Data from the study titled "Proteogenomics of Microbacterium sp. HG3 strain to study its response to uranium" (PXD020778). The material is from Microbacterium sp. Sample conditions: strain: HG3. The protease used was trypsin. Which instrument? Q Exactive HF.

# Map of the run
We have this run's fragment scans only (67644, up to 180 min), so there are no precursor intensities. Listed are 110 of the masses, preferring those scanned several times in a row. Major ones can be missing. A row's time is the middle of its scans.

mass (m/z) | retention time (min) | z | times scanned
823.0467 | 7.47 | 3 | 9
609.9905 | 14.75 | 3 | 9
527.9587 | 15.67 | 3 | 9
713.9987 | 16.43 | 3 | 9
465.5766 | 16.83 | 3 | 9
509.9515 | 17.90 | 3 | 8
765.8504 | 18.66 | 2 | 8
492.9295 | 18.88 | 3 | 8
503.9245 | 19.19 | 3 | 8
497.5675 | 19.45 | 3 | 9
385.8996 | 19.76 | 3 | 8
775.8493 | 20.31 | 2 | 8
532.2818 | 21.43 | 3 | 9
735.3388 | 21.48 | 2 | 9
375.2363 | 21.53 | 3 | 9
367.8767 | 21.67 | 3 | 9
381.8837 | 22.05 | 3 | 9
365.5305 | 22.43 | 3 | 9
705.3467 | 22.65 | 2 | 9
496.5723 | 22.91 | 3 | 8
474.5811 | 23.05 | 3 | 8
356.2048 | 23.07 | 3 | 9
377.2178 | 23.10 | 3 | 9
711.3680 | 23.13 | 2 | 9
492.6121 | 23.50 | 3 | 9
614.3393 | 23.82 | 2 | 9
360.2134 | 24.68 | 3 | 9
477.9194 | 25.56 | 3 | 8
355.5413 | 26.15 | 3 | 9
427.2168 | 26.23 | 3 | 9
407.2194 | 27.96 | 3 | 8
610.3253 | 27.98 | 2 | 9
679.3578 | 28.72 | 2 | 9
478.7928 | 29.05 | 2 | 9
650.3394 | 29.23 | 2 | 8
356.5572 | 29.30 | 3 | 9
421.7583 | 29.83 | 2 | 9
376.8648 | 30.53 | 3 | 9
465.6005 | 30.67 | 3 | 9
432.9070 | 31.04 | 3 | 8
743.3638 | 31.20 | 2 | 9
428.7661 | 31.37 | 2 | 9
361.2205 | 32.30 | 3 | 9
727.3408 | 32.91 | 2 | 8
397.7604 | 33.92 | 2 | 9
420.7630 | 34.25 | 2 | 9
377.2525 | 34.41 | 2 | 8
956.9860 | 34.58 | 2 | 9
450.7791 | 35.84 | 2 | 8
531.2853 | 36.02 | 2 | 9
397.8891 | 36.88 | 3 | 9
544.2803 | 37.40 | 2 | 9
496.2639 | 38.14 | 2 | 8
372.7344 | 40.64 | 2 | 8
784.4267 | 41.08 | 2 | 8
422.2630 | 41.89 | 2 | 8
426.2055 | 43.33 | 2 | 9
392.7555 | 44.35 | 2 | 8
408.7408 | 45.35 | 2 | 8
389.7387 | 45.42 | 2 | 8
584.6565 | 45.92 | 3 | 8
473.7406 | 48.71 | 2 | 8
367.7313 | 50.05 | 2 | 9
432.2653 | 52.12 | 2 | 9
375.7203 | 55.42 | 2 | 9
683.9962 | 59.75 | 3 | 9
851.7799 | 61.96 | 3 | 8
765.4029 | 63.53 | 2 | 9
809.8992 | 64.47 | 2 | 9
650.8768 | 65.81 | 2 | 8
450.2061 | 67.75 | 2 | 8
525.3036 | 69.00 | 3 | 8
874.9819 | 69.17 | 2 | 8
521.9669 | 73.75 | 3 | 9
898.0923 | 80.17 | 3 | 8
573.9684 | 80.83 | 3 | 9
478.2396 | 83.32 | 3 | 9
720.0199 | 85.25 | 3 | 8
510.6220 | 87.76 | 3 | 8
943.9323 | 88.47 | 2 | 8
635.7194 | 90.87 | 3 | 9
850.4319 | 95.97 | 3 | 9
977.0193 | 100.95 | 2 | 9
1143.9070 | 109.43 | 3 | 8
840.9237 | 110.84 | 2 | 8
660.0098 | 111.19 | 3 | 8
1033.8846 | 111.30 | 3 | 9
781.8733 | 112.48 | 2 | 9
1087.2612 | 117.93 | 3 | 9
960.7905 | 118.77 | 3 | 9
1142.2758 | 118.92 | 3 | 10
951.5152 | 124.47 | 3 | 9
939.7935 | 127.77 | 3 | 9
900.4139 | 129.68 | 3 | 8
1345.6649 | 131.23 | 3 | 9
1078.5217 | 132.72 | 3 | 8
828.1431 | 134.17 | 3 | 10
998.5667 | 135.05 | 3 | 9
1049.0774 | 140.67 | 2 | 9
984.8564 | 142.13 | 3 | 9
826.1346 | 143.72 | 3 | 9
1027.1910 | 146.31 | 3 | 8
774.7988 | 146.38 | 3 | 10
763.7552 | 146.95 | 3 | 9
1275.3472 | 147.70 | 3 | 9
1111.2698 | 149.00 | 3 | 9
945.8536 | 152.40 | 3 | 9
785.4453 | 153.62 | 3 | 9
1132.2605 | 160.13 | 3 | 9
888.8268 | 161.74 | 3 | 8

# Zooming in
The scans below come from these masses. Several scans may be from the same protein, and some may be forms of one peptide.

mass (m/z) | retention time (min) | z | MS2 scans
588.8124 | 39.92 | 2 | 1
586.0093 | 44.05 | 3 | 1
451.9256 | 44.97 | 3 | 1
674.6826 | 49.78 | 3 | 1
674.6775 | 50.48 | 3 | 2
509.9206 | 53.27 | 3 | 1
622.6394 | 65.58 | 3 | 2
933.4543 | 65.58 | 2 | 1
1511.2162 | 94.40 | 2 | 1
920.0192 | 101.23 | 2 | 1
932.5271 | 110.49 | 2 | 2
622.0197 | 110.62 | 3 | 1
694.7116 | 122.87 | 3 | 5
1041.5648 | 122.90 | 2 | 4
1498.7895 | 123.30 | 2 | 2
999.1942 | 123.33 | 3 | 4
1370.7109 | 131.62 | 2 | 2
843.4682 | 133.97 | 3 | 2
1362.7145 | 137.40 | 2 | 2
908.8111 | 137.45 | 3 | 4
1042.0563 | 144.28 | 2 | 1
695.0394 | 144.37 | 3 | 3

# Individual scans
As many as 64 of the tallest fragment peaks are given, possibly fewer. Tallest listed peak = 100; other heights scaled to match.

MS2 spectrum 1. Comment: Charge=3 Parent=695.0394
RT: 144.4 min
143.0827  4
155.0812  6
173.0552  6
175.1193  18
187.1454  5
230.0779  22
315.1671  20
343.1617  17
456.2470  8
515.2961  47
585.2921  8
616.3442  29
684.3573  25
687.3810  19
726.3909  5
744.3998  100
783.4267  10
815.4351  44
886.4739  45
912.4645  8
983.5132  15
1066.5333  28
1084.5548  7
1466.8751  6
First choice: N(deam)GGLLEVVEATIAAGATPATAR [98%]
Source protein: Aspartyl/glutamyl-tRNA(Asn/Gln) amidotransferase subunit B (gatB, A0A4Y4B2E5, Microbacterium maritypicum)
Matched peaks: int AA at 143.0827 | b2 at 173.0552 | y1 at 175.1193 | b3 at 230.0779 | a4 at 315.1671 | b4 at 343.1617 | b5 at 456.2470 | y5 at 515.2961 | b6 at 585.2921 | y6 at 616.3442 | b7 at 684.3573 | y7 at 687.3810 | y8-H2O at 726.3909 | y8 at 744.3998 | b8 at 783.4267 | y9 at 815.4351 | y10 at 886.4739 | b9 at 912.4645 | b10 at 983.5132 | b11-H2O at 1066.5333 | b11 at 1084.5548

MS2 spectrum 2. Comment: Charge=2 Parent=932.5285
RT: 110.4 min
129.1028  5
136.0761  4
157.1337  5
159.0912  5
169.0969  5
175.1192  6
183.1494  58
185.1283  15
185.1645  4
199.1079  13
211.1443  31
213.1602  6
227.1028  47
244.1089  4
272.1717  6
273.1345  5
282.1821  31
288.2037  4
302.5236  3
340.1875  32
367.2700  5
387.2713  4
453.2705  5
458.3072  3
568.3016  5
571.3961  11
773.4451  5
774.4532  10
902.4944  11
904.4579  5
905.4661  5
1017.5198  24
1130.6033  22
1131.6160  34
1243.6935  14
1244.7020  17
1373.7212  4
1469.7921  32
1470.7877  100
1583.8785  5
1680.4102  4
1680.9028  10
First choice: IAPLPEIIDESDLAVLR [99%]
Matched peaks: a2 at 157.1337 | y1 at 175.1192 | b2 at 185.1283 | b3 at 282.1821 | y2 at 288.2037 | int LPE at 340.1875 | y3 at 387.2713 | int LPEI at 453.2705 | y4 at 458.3072 | int PEIID at 568.3016 | y5 at 571.3961 | y7 at 773.4451 | y8 at 902.4944 | y9 at 1017.5198 | y10 at 1130.6033 | y11 at 1243.6935 | y11 13C at 1244.7020 | y13 at 1469.7921

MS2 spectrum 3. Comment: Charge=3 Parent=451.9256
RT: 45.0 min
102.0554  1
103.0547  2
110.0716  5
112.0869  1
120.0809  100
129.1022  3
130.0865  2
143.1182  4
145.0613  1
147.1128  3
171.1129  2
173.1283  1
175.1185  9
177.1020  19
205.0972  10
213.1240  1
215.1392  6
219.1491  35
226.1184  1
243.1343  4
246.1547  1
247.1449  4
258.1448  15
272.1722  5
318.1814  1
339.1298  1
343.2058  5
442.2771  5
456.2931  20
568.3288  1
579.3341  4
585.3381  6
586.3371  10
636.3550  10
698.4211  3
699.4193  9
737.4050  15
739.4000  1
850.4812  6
First choice: FVSGLLTGHVAPR [99%]
Matched peaks: imm. H at 110.0716 | imm. R-NH3 at 112.0869 | imm. F at 120.0809 | int GL-CO at 143.1182 | int SG at 145.0613 | int GL at 171.1129 | y1 at 175.1185 | int LT at 215.1392 | a2 at 219.1491 | b2 at 247.1449 | int SGL at 258.1448 | y2 at 272.1722 | y3 at 343.2058 | y4 at 442.2771 | y5 at 579.3341 | y6 at 636.3550 | y7 at 737.4050 | y8 at 850.4812
Another precursor seems to contribute: GFIEPIAR, 2+, precursor 451.76. Ions: b2 at 205.0972 | y2 at 246.1547 | b3 at 318.1814 | y4 at 456.2931 | y5 at 585.3381 | y6 at 698.4211

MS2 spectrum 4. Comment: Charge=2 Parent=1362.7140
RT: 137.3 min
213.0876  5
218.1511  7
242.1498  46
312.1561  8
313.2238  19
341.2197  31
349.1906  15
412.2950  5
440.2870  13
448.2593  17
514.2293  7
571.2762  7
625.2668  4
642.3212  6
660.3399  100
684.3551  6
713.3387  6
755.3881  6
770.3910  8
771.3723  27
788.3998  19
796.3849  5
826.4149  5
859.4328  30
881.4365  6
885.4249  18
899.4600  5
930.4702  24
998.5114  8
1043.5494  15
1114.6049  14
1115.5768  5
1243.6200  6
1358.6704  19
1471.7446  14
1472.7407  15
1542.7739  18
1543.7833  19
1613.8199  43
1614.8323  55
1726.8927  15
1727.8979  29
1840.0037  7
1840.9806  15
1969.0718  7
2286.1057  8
First choice: GLAVVSDDGALIAAIDEALAAQPDVMAK [99%]
Source protein: Aspartyl/glutamyl-tRNA(Asn/Gln) amidotransferase subunit B (gatB, A0A4Y4B2E5, Microbacterium maritypicum)
Matched peaks: int PD at 213.0876 | y2 at 218.1511 | b3 at 242.1498 | int PDV at 312.1561 | a4 at 313.2238 | b4 at 341.2197 | y3 at 349.1906 | a5 at 412.2950 | b5 at 440.2870 | y4 at 448.2593 | int PDVMA at 514.2293 | y6-H2O at 642.3212 | y6 at 660.3399 | y7-H2O at 770.3910 | y7-NH3 at 771.3723 | y7 at 788.3998 | b9-H2O at 796.3849 | y8 at 859.4328 | b10 at 885.4249 | y9 at 930.4702 | b11 at 998.5114 | y10 at 1043.5494 | y11 at 1114.6049 | y12 at 1243.6200 | y13 at 1358.6704 | y14 at 1471.7446 | y14 13C at 1472.7407 | y15 at 1542.7739 | y15 13C at 1543.7833 | y16 at 1613.8199 | y16 13C at 1614.8323 | y17 at 1726.8927 | y17 13C at 1727.8979 | y18 at 1840.0037

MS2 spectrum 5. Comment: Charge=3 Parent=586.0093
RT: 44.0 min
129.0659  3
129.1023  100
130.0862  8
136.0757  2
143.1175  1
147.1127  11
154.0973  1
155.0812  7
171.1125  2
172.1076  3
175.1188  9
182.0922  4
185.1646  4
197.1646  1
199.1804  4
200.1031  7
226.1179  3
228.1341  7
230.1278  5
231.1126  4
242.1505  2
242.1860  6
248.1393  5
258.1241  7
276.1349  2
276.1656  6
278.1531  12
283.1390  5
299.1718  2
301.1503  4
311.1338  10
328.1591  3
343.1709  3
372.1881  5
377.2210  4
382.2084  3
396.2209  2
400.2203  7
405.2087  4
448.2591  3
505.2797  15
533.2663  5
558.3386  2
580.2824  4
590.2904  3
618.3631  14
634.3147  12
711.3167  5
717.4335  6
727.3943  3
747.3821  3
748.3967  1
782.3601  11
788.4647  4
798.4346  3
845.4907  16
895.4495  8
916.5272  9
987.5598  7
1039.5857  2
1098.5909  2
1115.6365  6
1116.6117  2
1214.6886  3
First choice: IKDGKVQAAGAVIGAVMK [99%]
Source protein: Aspartyl/glutamyl-tRNA(Asn/Gln) amidotransferase subunit B (gatB, A0A4Y4B2E5, Microbacterium maritypicum)
Matched peaks: y1-H2O at 129.1023 | y1-NH3 at 130.0862 | y1 at 147.1127 | int AAG at 200.1031 | int GAV at 228.1341 | int IGA at 242.1505 | b2 at 242.1860 | y2 at 278.1531 | int VQA at 299.1718 | int KDG at 301.1503 | int QAAG at 328.1591 | y3 at 377.2210 | b4-H2O at 396.2209 | int DGKV at 400.2203 | y4 at 448.2591 | y5 at 505.2797 | y6 at 618.3631 | y7 at 717.4335 | y8 at 788.4647 | y9 at 845.4907 | y10 at 916.5272 | y11 at 987.5598 | b11 at 1039.5857 | y12-NH3 at 1098.5909 | y13 at 1214.6886

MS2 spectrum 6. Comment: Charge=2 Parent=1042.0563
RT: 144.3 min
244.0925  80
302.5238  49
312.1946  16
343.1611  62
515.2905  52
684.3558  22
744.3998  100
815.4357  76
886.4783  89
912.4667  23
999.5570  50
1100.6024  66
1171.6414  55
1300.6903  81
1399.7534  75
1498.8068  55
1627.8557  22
Same neutral mass as scan 1, at another charge and at about the same time. The peaks in common include that scan's b4, b7, b9, y5, y8, y9 and y10.
First choice: N(deam)GGLLEVVEATIAAGATPATAR [90%]
Source protein: Aspartyl/glutamyl-tRNA(Asn/Gln) amidotransferase subunit B (gatB, A0A4Y4B2E5, Microbacterium maritypicum)
Matched peaks: b4 at 343.1611 | y5 at 515.2905 | b7 at 684.3558 | y8 at 744.3998 | y9 at 815.4357 | y10 at 886.4783 | b9 at 912.4667 | y11 at 999.5570 | y12 at 1100.6024 | y13 at 1171.6414 | y14 at 1300.6903 | y15 at 1399.7534 | y17 at 1627.8557

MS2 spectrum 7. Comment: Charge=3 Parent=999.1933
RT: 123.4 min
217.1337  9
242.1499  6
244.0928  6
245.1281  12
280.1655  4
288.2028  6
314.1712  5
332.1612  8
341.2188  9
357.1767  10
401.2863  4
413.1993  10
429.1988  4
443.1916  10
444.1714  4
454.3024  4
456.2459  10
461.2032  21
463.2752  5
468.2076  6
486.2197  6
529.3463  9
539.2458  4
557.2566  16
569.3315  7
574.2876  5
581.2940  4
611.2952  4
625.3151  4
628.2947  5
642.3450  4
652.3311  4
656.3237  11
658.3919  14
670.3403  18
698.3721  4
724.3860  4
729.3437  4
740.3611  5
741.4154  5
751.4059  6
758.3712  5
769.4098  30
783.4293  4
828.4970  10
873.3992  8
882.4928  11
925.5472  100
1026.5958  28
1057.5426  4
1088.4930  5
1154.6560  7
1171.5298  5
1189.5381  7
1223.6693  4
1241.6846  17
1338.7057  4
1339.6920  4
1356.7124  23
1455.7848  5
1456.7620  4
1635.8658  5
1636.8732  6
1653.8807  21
First choice: AELDGALVIPFSEPTVDSQTPGIEQLLR [99%]
Matched peaks: int PF-CO at 217.1337 | int QL at 242.1499 | int DGA at 244.0928 | int PF at 245.1281 | y2 at 288.2028 | b3 at 314.1712 | int PFS at 332.1612 | int GALV at 341.2188 | int LDGA at 357.1767 | y3 at 401.2863 | b4 at 429.1988 | int PFSE at 461.2032 | y8 2+ at 463.2752 | b5-H2O at 468.2076 | b5 at 486.2197 | y4 at 529.3463 | b6-H2O at 539.2458 | b6 at 557.2566 | int PTVDSQ at 628.2947 | a7 at 642.3450 | b7-H2O at 652.3311 | y5 at 658.3919 | b7 at 670.3403 | a8 at 741.4154 | b8-H2O at 751.4059 | b8 at 769.4098 | y7 at 828.4970 | b9 at 882.4928 | y8 at 925.5472 | y9 at 1026.5958 | y19 2+ at 1057.5426 | y10 at 1154.6560 | y11-H2O at 1223.6693 | y11 at 1241.6846 | y12-H2O at 1338.7057 | y12-NH3 at 1339.6920 | y12 at 1356.7124 | y13 at 1455.7848 | y15-H2O at 1635.8658 | y15-H2O 13C at 1636.8732 | y15 at 1653.8807

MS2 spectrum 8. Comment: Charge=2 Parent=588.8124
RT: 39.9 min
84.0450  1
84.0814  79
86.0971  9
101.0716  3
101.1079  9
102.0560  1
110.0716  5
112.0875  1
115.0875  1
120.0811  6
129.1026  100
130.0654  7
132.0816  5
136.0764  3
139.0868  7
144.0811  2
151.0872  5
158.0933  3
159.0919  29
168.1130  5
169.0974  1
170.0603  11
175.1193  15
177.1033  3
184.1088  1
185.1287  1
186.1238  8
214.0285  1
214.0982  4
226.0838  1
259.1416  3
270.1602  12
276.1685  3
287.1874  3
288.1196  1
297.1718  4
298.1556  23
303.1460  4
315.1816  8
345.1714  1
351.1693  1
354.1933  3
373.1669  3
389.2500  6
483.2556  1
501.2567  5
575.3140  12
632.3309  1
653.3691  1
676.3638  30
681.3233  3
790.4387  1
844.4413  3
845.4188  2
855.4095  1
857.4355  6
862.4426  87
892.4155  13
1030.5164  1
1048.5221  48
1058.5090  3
First choice: KWWTGEITR [99%]
Source protein: a variant or close relative of Aspartyl/glutamyl-tRNA(Asn/Gln) amidotransferase subunit B (gatB, A0A4Y4B2E5, Microbacterium maritypicum)
Matched peaks: imm. E-H2O at 84.0450 | imm. K-NH3 at 84.0814 | imm. L/I at 86.0971 | a1 at 101.1079 | imm. E at 102.0560 | imm. R-NH3 at 112.0875 | y1-NH3 at 158.0933 | imm. W at 159.0919 | y1 at 175.1193 | y2-NH3 at 259.1416 | y2 at 276.1685 | a2 at 287.1874 | int TGE at 288.1196 | b2-H2O at 297.1718 | b2-NH3 at 298.1556 | b2 at 315.1816 | int WW-CO at 345.1714 | int WW at 373.1669 | y3 at 389.2500 | b3-H2O at 483.2556 | b3 at 501.2567 | y5 at 575.3140 | y6 at 676.3638 | y7-NH3 at 845.4188 | y7 at 862.4426 | y8-H2O at 1030.5164 | y8 at 1048.5221

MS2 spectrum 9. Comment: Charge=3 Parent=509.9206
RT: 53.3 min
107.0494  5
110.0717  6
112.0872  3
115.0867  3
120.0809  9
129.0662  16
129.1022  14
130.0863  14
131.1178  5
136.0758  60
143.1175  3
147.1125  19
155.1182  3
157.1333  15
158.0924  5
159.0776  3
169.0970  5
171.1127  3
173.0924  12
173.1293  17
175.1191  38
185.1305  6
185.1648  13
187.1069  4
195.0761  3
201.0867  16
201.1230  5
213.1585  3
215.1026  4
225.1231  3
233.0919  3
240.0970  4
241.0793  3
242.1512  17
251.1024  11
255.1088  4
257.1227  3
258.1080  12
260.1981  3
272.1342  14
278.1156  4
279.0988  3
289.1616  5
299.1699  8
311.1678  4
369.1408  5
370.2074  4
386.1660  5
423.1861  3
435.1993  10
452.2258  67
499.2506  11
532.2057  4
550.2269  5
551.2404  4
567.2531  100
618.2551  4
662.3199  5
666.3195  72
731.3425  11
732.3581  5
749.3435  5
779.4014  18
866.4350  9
First choice: IQGAEYSLVDYNR [99%]
Source protein: Aspartyl/glutamyl-tRNA(Asn/Gln) amidotransferase subunit B (gatB, A0A4Y4B2E5, Microbacterium maritypicum)
Matched peaks: imm. R-NH3 at 112.0872 | int GA at 129.0662 | imm. Y at 136.0758 | y1-NH3 at 158.0924 | int AE-CO at 173.0924 | int SL-CO at 173.1293 | y1 at 175.1191 | int LV-CO at 185.1648 | int VD-CO at 187.1069 | int AE at 201.0867 | int SL at 201.1230 | int LV at 213.1585 | int VD at 215.1026 | b2-NH3 at 225.1231 | int YS-H2O at 233.0919 | int GAE-H2O at 240.0970 | b2 at 242.1512 | int YS at 251.1024 | int QGA at 257.1227 | int GAE at 258.1080 | y2-NH3 at 272.1342 | int YN at 278.1156 | int DY at 279.0988 | y2 at 289.1616 | b3 at 299.1699 | b4 at 370.2074 | int QGAE at 386.1660 | y3-NH3 at 435.1993 | y3 at 452.2258 | b5 at 499.2506 | y4-NH3 at 550.2269 | y4 at 567.2531 | b6 at 662.3199 | y5 at 666.3195 | b7-H2O at 731.3425 | b7 at 749.3435 | y6 at 779.4014 | y7 at 866.4350

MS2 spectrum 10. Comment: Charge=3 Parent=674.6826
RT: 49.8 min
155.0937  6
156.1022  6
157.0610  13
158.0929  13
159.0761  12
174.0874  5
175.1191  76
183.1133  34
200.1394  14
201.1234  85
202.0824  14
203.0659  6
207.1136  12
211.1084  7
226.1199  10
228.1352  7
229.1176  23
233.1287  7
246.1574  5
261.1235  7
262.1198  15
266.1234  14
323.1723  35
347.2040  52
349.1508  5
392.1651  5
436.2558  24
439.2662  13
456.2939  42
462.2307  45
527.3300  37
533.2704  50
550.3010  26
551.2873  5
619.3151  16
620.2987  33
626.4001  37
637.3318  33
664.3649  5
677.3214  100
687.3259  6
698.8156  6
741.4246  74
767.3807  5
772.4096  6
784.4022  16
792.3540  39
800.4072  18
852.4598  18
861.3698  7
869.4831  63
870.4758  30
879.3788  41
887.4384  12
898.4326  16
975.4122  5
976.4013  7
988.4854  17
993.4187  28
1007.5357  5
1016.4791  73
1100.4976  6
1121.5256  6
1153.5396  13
First choice: DATRGWLSEHQDVAPALR [90%]
Matched peaks: y1-NH3 at 158.0929 | a2 at 159.0761 | y1 at 175.1191 | y4-NH3 at 439.2662 | y4 at 456.2939 | y5 at 527.3300 | y6 at 626.4001 | b6 at 687.3259 | b12 2+ at 698.8156 | y7 at 741.4246 | a7 at 772.4096 | b7 at 800.4072 | y8-NH3 at 852.4598 | y8 at 869.4831 | b8 at 887.4384 | a9 at 988.4854 | b9 at 1016.4791 | b10 at 1153.5396

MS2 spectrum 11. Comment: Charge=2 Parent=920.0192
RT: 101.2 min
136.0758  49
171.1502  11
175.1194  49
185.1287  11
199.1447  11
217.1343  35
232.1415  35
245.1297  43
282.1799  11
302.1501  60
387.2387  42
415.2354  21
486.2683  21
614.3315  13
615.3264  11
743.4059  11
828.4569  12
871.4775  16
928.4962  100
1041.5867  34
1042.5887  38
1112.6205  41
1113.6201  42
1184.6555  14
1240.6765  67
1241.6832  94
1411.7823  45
First choice: ALPFGIGAAIGGAGNNILGR [99%]
Source protein: Di-and tripeptidase (MLI01_11880, A0A4Y4B8S7, Microbacterium maritypicum)
Matched peaks: y1 at 175.1194 | b2 at 185.1287 | int PF-CO at 217.1343 | y2 at 232.1415 | int PF at 245.1297 | b3 at 282.1799 | int PFG at 302.1501 | int LPFG at 415.2354 | b5 at 486.2683 | y7 at 743.4059 | y9 at 871.4775 | y10 at 928.4962 | y11 at 1041.5867 | y11 13C at 1042.5887 | y12 at 1112.6205 | y12 13C at 1113.6201 | y14 at 1240.6765 | y14 13C at 1241.6832

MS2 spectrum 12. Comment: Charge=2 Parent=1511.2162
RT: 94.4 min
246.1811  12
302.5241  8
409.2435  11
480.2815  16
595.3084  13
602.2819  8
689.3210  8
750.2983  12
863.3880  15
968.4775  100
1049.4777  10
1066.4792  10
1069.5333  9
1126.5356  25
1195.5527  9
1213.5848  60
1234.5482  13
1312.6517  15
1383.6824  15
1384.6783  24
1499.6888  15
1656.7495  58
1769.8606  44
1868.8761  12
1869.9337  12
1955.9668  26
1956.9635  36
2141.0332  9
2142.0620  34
First choice: FTSETDSINASVLGTDAVSGTPEFDAYVK [99%]
Matched peaks: y2 at 246.1811 | y3 at 409.2435 | y4 at 480.2815 | y5 at 595.3084 | b7-H2O at 750.2983 | b8-H2O at 863.3880 | y8 at 968.4775 | b10 at 1066.4792 | y9 at 1069.5333 | y10 at 1126.5356 | y11-H2O at 1195.5527 | y11 at 1213.5848 | b12-H2O at 1234.5482 | y12 at 1312.6517 | y13 at 1383.6824 | y13 13C at 1384.6783 | y16 at 1656.7495 | y17 at 1769.8606 | y19 at 1955.9668 | y19 13C at 1956.9635 | y21 at 2141.0332

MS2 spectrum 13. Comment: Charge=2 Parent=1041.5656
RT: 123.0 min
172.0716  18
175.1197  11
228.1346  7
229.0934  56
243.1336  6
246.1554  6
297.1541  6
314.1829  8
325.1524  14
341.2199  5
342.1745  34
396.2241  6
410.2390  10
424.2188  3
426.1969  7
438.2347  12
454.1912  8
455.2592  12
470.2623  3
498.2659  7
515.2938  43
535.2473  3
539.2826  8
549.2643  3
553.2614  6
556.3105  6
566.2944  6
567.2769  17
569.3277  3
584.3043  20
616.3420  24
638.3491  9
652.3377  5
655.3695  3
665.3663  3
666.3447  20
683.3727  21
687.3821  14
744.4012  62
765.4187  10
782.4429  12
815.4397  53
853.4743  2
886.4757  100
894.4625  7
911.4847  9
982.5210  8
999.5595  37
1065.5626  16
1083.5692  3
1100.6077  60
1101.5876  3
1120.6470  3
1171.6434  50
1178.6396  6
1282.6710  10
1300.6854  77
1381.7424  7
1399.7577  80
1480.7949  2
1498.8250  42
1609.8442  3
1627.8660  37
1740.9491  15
Compared with scan 1, this peptide measures about 0.98 Da lighter. Recurring here: scan 1's y1, y5, y6, y7, y8, y9 and y10. Moved by the same mass: that scan's b2 to 172.0716, b3 to 229.0934, b4 to 342.1745, b5 to 455.2592, b6 to 584.3043.
First choice: NGGLLEVVEATIAAGATPATAR [99%]
Source protein: Aspartyl/glutamyl-tRNA(Asn/Gln) amidotransferase subunit B (gatB, A0A4Y4B2E5, Microbacterium maritypicum)
Matched peaks: b2 at 172.0716 | y1 at 175.1197 | int GGL at 228.1346 | b3 at 229.0934 | int LE at 243.1336 | y2 at 246.1554 | a4 at 314.1829 | b4-NH3 at 325.1524 | int GGLL at 341.2199 | b4 at 342.1745 | b5-NH3 at 438.2347 | b5 at 455.2592 | y5-NH3 at 498.2659 | y5 at 515.2938 | a6 at 556.3105 | b6-H2O at 566.2944 | b6-NH3 at 567.2769 | b6 at 584.3043 | y6 at 616.3420 | b7-H2O at 665.3663 | b7-NH3 at 666.3447 | b7 at 683.3727 | y7 at 687.3821 | y8 at 744.4012 | b8-NH3 at 765.4187 | b8 at 782.4429 | y9 at 815.4397 | y10 at 886.4757 | b9-NH3 at 894.4625 | b9 at 911.4847 | b10 at 982.5210 | y11 at 999.5595 | b11-H2O at 1065.5626 | b11 at 1083.5692 | y12 at 1100.6077 | y13 at 1171.6434 | b12-H2O at 1178.6396 | y14-H2O at 1282.6710 | y14 at 1300.6854 | y15-H2O at 1381.7424 | y15 at 1399.7577 | y16 at 1498.8250 | y17-H2O at 1609.8442 | y17 at 1627.8660 | y18 at 1740.9491

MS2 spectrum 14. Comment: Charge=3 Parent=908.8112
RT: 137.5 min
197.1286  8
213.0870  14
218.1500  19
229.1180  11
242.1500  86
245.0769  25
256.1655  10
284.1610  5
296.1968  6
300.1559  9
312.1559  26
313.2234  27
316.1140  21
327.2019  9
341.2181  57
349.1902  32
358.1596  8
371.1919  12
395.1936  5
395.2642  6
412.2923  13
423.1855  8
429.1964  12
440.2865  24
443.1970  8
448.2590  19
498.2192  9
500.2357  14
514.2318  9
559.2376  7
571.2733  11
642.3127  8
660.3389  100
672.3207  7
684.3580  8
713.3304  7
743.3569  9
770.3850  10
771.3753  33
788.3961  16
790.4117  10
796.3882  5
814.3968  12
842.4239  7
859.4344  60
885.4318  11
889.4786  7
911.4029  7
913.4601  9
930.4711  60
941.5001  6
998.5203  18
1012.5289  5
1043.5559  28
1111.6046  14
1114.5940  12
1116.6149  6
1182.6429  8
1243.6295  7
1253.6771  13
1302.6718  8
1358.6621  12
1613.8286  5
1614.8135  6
Same neutral mass as scan 4, in a different charge state and at about the same time. The peaks in common include that scan's y7, y8, y9, y10, y11, y12, y13 and y16.
First choice: GLAVVSDDGALIAAIDEALAAQPDVMAK [99%]
Source protein: Aspartyl/glutamyl-tRNA(Asn/Gln) amidotransferase subunit B (gatB, A0A4Y4B2E5, Microbacterium maritypicum)
Matched peaks: int PD at 213.0870 | y2 at 218.1500 | int ID at 229.1180 | b3 at 242.1500 | int DE at 245.0769 | int IAA at 256.1655 | int AID at 300.1559 | int PDV at 312.1559 | a4 at 313.2234 | int DEA at 316.1140 | int ALAA at 327.2019 | b4 at 341.2181 | y3 at 349.1902 | int IDE at 358.1596 | int AAID at 371.1919 | a5 at 412.2923 | int AIDE at 429.1964 | b5 at 440.2865 | int PDVM at 443.1970 | y4 at 448.2590 | int PDVMA at 514.2318 | y6 at 660.3389 | y7-H2O at 770.3850 | y7-NH3 at 771.3753 | y7 at 788.3961 | b9-H2O at 796.3882 | b9 at 814.3968 | y8 at 859.4344 | b10 at 885.4318 | y9 at 930.4711 | b11 at 998.5203 | y10 at 1043.5559 | b12 at 1111.6046 | y11 at 1114.5940 | b13 at 1182.6429 | y12 at 1243.6295 | b14 at 1253.6771 | y13 at 1358.6621 | y16 at 1613.8286

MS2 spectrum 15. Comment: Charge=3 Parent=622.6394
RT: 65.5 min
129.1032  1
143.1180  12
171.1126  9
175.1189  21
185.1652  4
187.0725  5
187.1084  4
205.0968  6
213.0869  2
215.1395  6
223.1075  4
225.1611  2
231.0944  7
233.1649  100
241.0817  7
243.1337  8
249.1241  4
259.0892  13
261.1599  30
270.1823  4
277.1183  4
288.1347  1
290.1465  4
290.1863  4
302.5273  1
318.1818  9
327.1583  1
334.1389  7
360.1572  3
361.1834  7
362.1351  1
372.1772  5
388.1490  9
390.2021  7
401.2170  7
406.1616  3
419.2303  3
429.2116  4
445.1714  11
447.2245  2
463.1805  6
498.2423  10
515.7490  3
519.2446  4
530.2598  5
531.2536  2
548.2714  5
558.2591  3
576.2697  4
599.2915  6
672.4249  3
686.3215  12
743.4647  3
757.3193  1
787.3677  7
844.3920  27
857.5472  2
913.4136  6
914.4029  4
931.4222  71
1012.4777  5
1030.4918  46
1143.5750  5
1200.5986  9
First choice: FLEEFGIVSGTSTHADR [99%]
Matched peaks: int GI-CO at 143.1180 | int GI at 171.1126 | y1 at 175.1189 | int AD at 187.0725 | int VS at 187.1084 | int FG at 205.0968 | int LE-CO at 215.1395 | a2 at 233.1649 | int LE at 243.1337 | int EF-CO at 249.1241 | b2 at 261.1599 | int GIV at 270.1823 | int EF at 277.1183 | y2 at 290.1465 | int FGI at 318.1818 | int EFG at 334.1389 | y3 at 361.1834 | int LEE at 372.1772 | int EEF-H2O at 388.1490 | b3 at 390.2021 | int EEF at 406.1616 | int EFGI at 447.2245 | int EEFG at 463.1805 | y4 at 498.2423 | y10 2+ at 515.7490 | b4 at 519.2446 | y5 at 599.2915 | y6 at 686.3215 | y7 at 787.3677 | y8 at 844.3920 | y9-H2O at 913.4136 | y9-NH3 at 914.4029 | y9 at 931.4222 | y10-H2O at 1012.4777 | y10 at 1030.4918 | y11 at 1143.5750 | y12 at 1200.5986

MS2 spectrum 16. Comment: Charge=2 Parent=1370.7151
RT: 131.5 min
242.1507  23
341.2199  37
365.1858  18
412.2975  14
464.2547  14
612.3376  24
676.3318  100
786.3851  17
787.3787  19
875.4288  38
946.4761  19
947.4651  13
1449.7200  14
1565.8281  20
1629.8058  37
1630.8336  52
Compared with scan 4, this peptide measures about 16.00 Da heavier. The peaks in common include scan 4's b3 and b4. Shifted by that mass: that scan's y3 to 365.1858, y4 to 464.2547, y6 to 676.3318, y8 to 875.4288, y9 to 946.4761.
First choice: GLAVVSDDGALIAAIDEALAAQPDVM(ox)AK [90%]
Source protein: Aspartyl/glutamyl-tRNA(Asn/Gln) amidotransferase subunit B (gatB, A0A4Y4B2E5, Microbacterium maritypicum)
Matched peaks: b3 at 242.1507 | b4 at 341.2199 | y3 at 365.1858 | y4 at 464.2547 | y6-CH4SO at 612.3376 | y6 at 676.3318 | y7-H2O at 786.3851 | y7-NH3 at 787.3787 | y8 at 875.4288 | y9 at 946.4761 | y16-CH4SO at 1565.8281 | y16 at 1629.8058

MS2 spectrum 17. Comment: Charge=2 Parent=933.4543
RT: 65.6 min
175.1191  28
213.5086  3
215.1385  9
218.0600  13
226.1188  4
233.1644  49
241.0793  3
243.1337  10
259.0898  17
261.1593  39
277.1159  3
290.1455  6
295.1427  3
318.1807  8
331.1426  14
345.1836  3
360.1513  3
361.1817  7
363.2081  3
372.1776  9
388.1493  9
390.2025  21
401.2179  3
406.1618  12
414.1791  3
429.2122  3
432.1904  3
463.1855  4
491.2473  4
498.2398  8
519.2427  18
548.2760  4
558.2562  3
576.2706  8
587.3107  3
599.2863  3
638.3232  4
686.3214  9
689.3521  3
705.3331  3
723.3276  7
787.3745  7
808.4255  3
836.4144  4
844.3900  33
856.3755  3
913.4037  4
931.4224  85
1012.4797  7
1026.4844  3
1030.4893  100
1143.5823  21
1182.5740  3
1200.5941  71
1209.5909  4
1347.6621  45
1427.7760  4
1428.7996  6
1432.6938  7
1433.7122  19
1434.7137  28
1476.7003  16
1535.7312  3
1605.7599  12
The same neutral mass as scan 15, at another charge and at about the same time. The peaks in common include scan 15's y5, y6, y7, y8, y9, y10, y11 and y12.
First choice: FLEEFGIVSGTSTHADR [99%]
Matched peaks: y1 at 175.1191 | int LE-CO at 215.1385 | a2 at 233.1644 | int EE-H2O at 241.0793 | int LE at 243.1337 | int EE at 259.0898 | b2 at 261.1593 | int EF at 277.1159 | y2 at 290.1455 | int FGI at 318.1807 | y3 at 361.1817 | int LEE at 372.1776 | int EEF-H2O at 388.1493 | b3 at 390.2025 | int EEF at 406.1618 | y8-NH3 2+ at 414.1791 | a4 at 491.2473 | y4 at 498.2398 | b4 at 519.2427 | y5 at 599.2863 | y6 at 686.3214 | b6-H2O at 705.3331 | b6 at 723.3276 | y7 at 787.3745 | a7 at 808.4255 | b7 at 836.4144 | y8 at 844.3900 | y9-H2O at 913.4037 | y9 at 931.4224 | y10-H2O at 1012.4797 | y10 at 1030.4893 | y11 at 1143.5823 | y12-H2O at 1182.5740 | y12 at 1200.5941 | y13 at 1347.6621 | y14 at 1476.7003 | y15 at 1605.7599

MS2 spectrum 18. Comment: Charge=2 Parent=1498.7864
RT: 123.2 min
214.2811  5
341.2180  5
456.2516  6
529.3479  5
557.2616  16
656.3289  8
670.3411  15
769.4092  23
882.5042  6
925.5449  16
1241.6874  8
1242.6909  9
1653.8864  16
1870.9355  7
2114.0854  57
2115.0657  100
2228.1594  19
First choice: AELDGALVIPFSEPTVDSQTPGIEQLLR via the M+1 peak [90%]
Matched peaks: int GALV at 341.2180 | y4 at 529.3479 | b6 at 557.2616 | b7 at 670.3411 | b8 at 769.4092 | b9 at 882.5042 | y8 at 925.5449 | y11 at 1241.6874 | y11 13C at 1242.6909 | y15 at 1653.8864 | y19 at 2114.0854

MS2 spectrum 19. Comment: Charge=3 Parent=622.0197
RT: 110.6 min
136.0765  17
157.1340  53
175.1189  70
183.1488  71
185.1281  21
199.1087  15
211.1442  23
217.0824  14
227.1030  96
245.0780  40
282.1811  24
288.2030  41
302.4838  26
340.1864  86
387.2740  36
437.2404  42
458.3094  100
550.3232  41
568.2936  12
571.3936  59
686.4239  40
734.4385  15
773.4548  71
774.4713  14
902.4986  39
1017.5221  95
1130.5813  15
The same neutral mass as scan 2, in a different charge state and at about the same time. The peaks in common include scan 2's y1, y2, y3, y4, y5, y7, y8 and y9.
First choice: IAPLPEIIDESDLAVLR [99%]
Matched peaks: a2 at 157.1340 | y1 at 175.1189 | int PL-CO at 183.1488 | b2 at 185.1281 | int PE-CO at 199.1087 | int PL at 211.1442 | int ES at 217.0824 | int PE at 227.1030 | int DE at 245.0780 | b3 at 282.1811 | y2 at 288.2030 | int LPE at 340.1864 | y3 at 387.2740 | int PLPE at 437.2404 | y4 at 458.3094 | int PLPEI at 550.3232 | y5 at 571.3936 | y6 at 686.4239 | b7 at 734.4385 | y7 at 773.4548 | y8 at 902.4986 | y9 at 1017.5221

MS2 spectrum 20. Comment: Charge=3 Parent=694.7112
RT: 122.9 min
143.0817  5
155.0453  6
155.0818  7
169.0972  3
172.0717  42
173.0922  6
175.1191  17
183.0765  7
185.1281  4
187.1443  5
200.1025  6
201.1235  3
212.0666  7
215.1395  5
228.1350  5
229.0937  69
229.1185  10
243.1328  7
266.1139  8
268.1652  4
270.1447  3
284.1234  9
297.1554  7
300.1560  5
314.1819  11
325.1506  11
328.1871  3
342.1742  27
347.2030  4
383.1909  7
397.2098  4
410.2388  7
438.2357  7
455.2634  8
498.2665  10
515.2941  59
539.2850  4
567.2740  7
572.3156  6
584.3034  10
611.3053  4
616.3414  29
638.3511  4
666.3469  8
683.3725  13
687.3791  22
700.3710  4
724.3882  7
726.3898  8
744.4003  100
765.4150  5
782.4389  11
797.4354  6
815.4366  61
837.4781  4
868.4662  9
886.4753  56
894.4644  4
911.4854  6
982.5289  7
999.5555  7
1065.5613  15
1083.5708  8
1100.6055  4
The same neutral mass as scan 13, at another charge and at about the same time. The peaks in common include scan 13's y5, y6, y7, y8, y9, y10, y11 and y12.
First choice: NGGLLEVVEATIAAGATPATAR [99%]
Source protein: Aspartyl/glutamyl-tRNA(Asn/Gln) amidotransferase subunit B (gatB, A0A4Y4B2E5, Microbacterium maritypicum)
Matched peaks: int AA at 143.0817 | b2-NH3 at 155.0453 | int AT-H2O at 155.0818 | int PA at 169.0972 | b2 at 172.0717 | int AT at 173.0922 | y1 at 175.1191 | int IA at 185.1281 | int TI-CO at 187.1443 | int AAG at 200.1025 | int EV-CO at 201.1235 | b3-NH3 at 212.0666 | int TI at 215.1395 | int GGL at 228.1350 | b3 at 229.0937 | int EV at 229.1185 | int LE at 243.1328 | int ATP at 270.1447 | int VEA at 300.1560 | a4 at 314.1819 | b4-NH3 at 325.1506 | int EVV at 328.1871 | b4 at 342.1742 | y3 at 347.2030 | b5-NH3 at 438.2357 | b5 at 455.2634 | y5-NH3 at 498.2665 | y5 at 515.2941 | b6-NH3 at 567.2740 | b6 at 584.3034 | y6 at 616.3414 | b7-NH3 at 666.3469 | b7 at 683.3725 | y7 at 687.3791 | y8-H2O at 726.3898 | y8 at 744.4003 | b8-NH3 at 765.4150 | b8 at 782.4389 | y9 at 815.4366 | y10-H2O at 868.4662 | y10 at 886.4753 | b9-NH3 at 894.4644 | b9 at 911.4854 | b10 at 982.5289 | y11 at 999.5555 | b11-H2O at 1065.5613 | b11 at 1083.5708 | y12 at 1100.6055

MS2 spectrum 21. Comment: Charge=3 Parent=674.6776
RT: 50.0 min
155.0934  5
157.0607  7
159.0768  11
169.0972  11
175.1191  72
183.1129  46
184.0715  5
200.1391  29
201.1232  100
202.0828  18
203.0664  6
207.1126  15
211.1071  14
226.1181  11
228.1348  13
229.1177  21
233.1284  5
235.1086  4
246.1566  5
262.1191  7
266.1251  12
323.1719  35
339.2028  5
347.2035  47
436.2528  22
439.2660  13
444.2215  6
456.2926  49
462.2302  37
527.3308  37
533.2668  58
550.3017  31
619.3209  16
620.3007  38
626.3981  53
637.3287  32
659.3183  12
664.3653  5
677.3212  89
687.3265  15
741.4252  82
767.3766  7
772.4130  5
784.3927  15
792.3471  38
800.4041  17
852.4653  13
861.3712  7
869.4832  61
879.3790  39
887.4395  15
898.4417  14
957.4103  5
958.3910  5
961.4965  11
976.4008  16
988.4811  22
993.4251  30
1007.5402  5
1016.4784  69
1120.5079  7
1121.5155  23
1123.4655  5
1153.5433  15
The same precursor as scan 10 and at about the same time. Shared peaks include scan 10's b9, b10, y1, y4, y5, y6, y7 and y8.
First choice: DATRGWLSEHQDVAPALR [99%]
Matched peaks: a2 at 159.0768 | y1 at 175.1191 | int VAPA at 339.2028 | y4-NH3 at 439.2660 | b4 at 444.2215 | y4 at 456.2926 | y5 at 527.3308 | y6 at 626.3981 | b6 at 687.3265 | y7 at 741.4252 | a7 at 772.4130 | b7 at 800.4041 | y8-NH3 at 852.4653 | y8 at 869.4832 | b8 at 887.4395 | a9 at 988.4811 | b9 at 1016.4784 | b10 at 1153.5433

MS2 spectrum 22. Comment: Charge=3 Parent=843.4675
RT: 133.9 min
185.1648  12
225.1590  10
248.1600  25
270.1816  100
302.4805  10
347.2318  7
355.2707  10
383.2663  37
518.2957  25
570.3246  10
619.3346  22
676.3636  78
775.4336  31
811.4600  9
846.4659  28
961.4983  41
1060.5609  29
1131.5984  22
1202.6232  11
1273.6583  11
First choice: AVVILDEATAAALAEAVDAVGAGTVTK via the M+2 peak [60%]; else something unlisted [40%]
Matched peaks: y2 at 248.1600 | b3 at 270.1816 | y3 at 347.2318 | a4 at 355.2707 | b4 at 383.2663 | b8 at 811.4600

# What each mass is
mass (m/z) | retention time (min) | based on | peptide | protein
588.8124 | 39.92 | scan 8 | KWWTGEITR | a variant or close relative of gatB
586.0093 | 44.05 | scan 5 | IKDGKVQAAGAVIGAVMK | gatB
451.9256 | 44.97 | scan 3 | FVSGLLTGHVAPR | -
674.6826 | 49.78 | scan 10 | DATRGWLSEHQDVAPALR | -
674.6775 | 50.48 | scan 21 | DATRGWLSEHQDVAPALR | -
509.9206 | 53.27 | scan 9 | IQGAEYSLVDYNR | gatB
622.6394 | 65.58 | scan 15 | FLEEFGIVSGTSTHADR | -
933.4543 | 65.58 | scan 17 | FLEEFGIVSGTSTHADR | -
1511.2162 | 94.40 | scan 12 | FTSETDSINASVLGTDAVSGTPEFDAYVK | -
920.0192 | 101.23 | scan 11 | ALPFGIGAAIGGAGNNILGR | Di-and tripeptidase (A0A4Y4B8S7)
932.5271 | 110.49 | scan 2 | IAPLPEIIDESDLAVLR | -
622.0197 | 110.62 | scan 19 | IAPLPEIIDESDLAVLR | -
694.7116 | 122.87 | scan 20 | NGGLLEVVEATIAAGATPATAR | gatB
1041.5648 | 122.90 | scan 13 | NGGLLEVVEATIAAGATPATAR | gatB
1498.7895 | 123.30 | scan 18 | AELDGALVIPFSEPTVDSQTPGIEQLLR via the M+1 peak | -
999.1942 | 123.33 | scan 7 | AELDGALVIPFSEPTVDSQTPGIEQLLR | -
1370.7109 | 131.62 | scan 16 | GLAVVSDDGALIAAIDEALAAQPDVM(ox)AK | gatB
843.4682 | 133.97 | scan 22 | AVVILDEATAAALAEAVDAVGAGTVTK via the M+2 peak (uncertain) | -
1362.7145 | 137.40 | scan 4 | GLAVVSDDGALIAAIDEALAAQPDVMAK | gatB
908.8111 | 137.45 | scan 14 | GLAVVSDDGALIAAIDEALAAQPDVMAK | gatB
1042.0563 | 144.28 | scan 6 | N(deam)GGLLEVVEATIAAGATPATAR | gatB
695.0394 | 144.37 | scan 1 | N(deam)GGLLEVVEATIAAGATPATAR | gatB

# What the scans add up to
- Scans 1, 4, 5, 6, 8, 9, 13, 14, 16 and 20: 5 peptides of Aspartyl/glutamyl-tRNA(Asn/Gln) amidotransferase subunit B (gatB, A0A4Y4B2E5, Microbacterium maritypicum) or of its close relatives.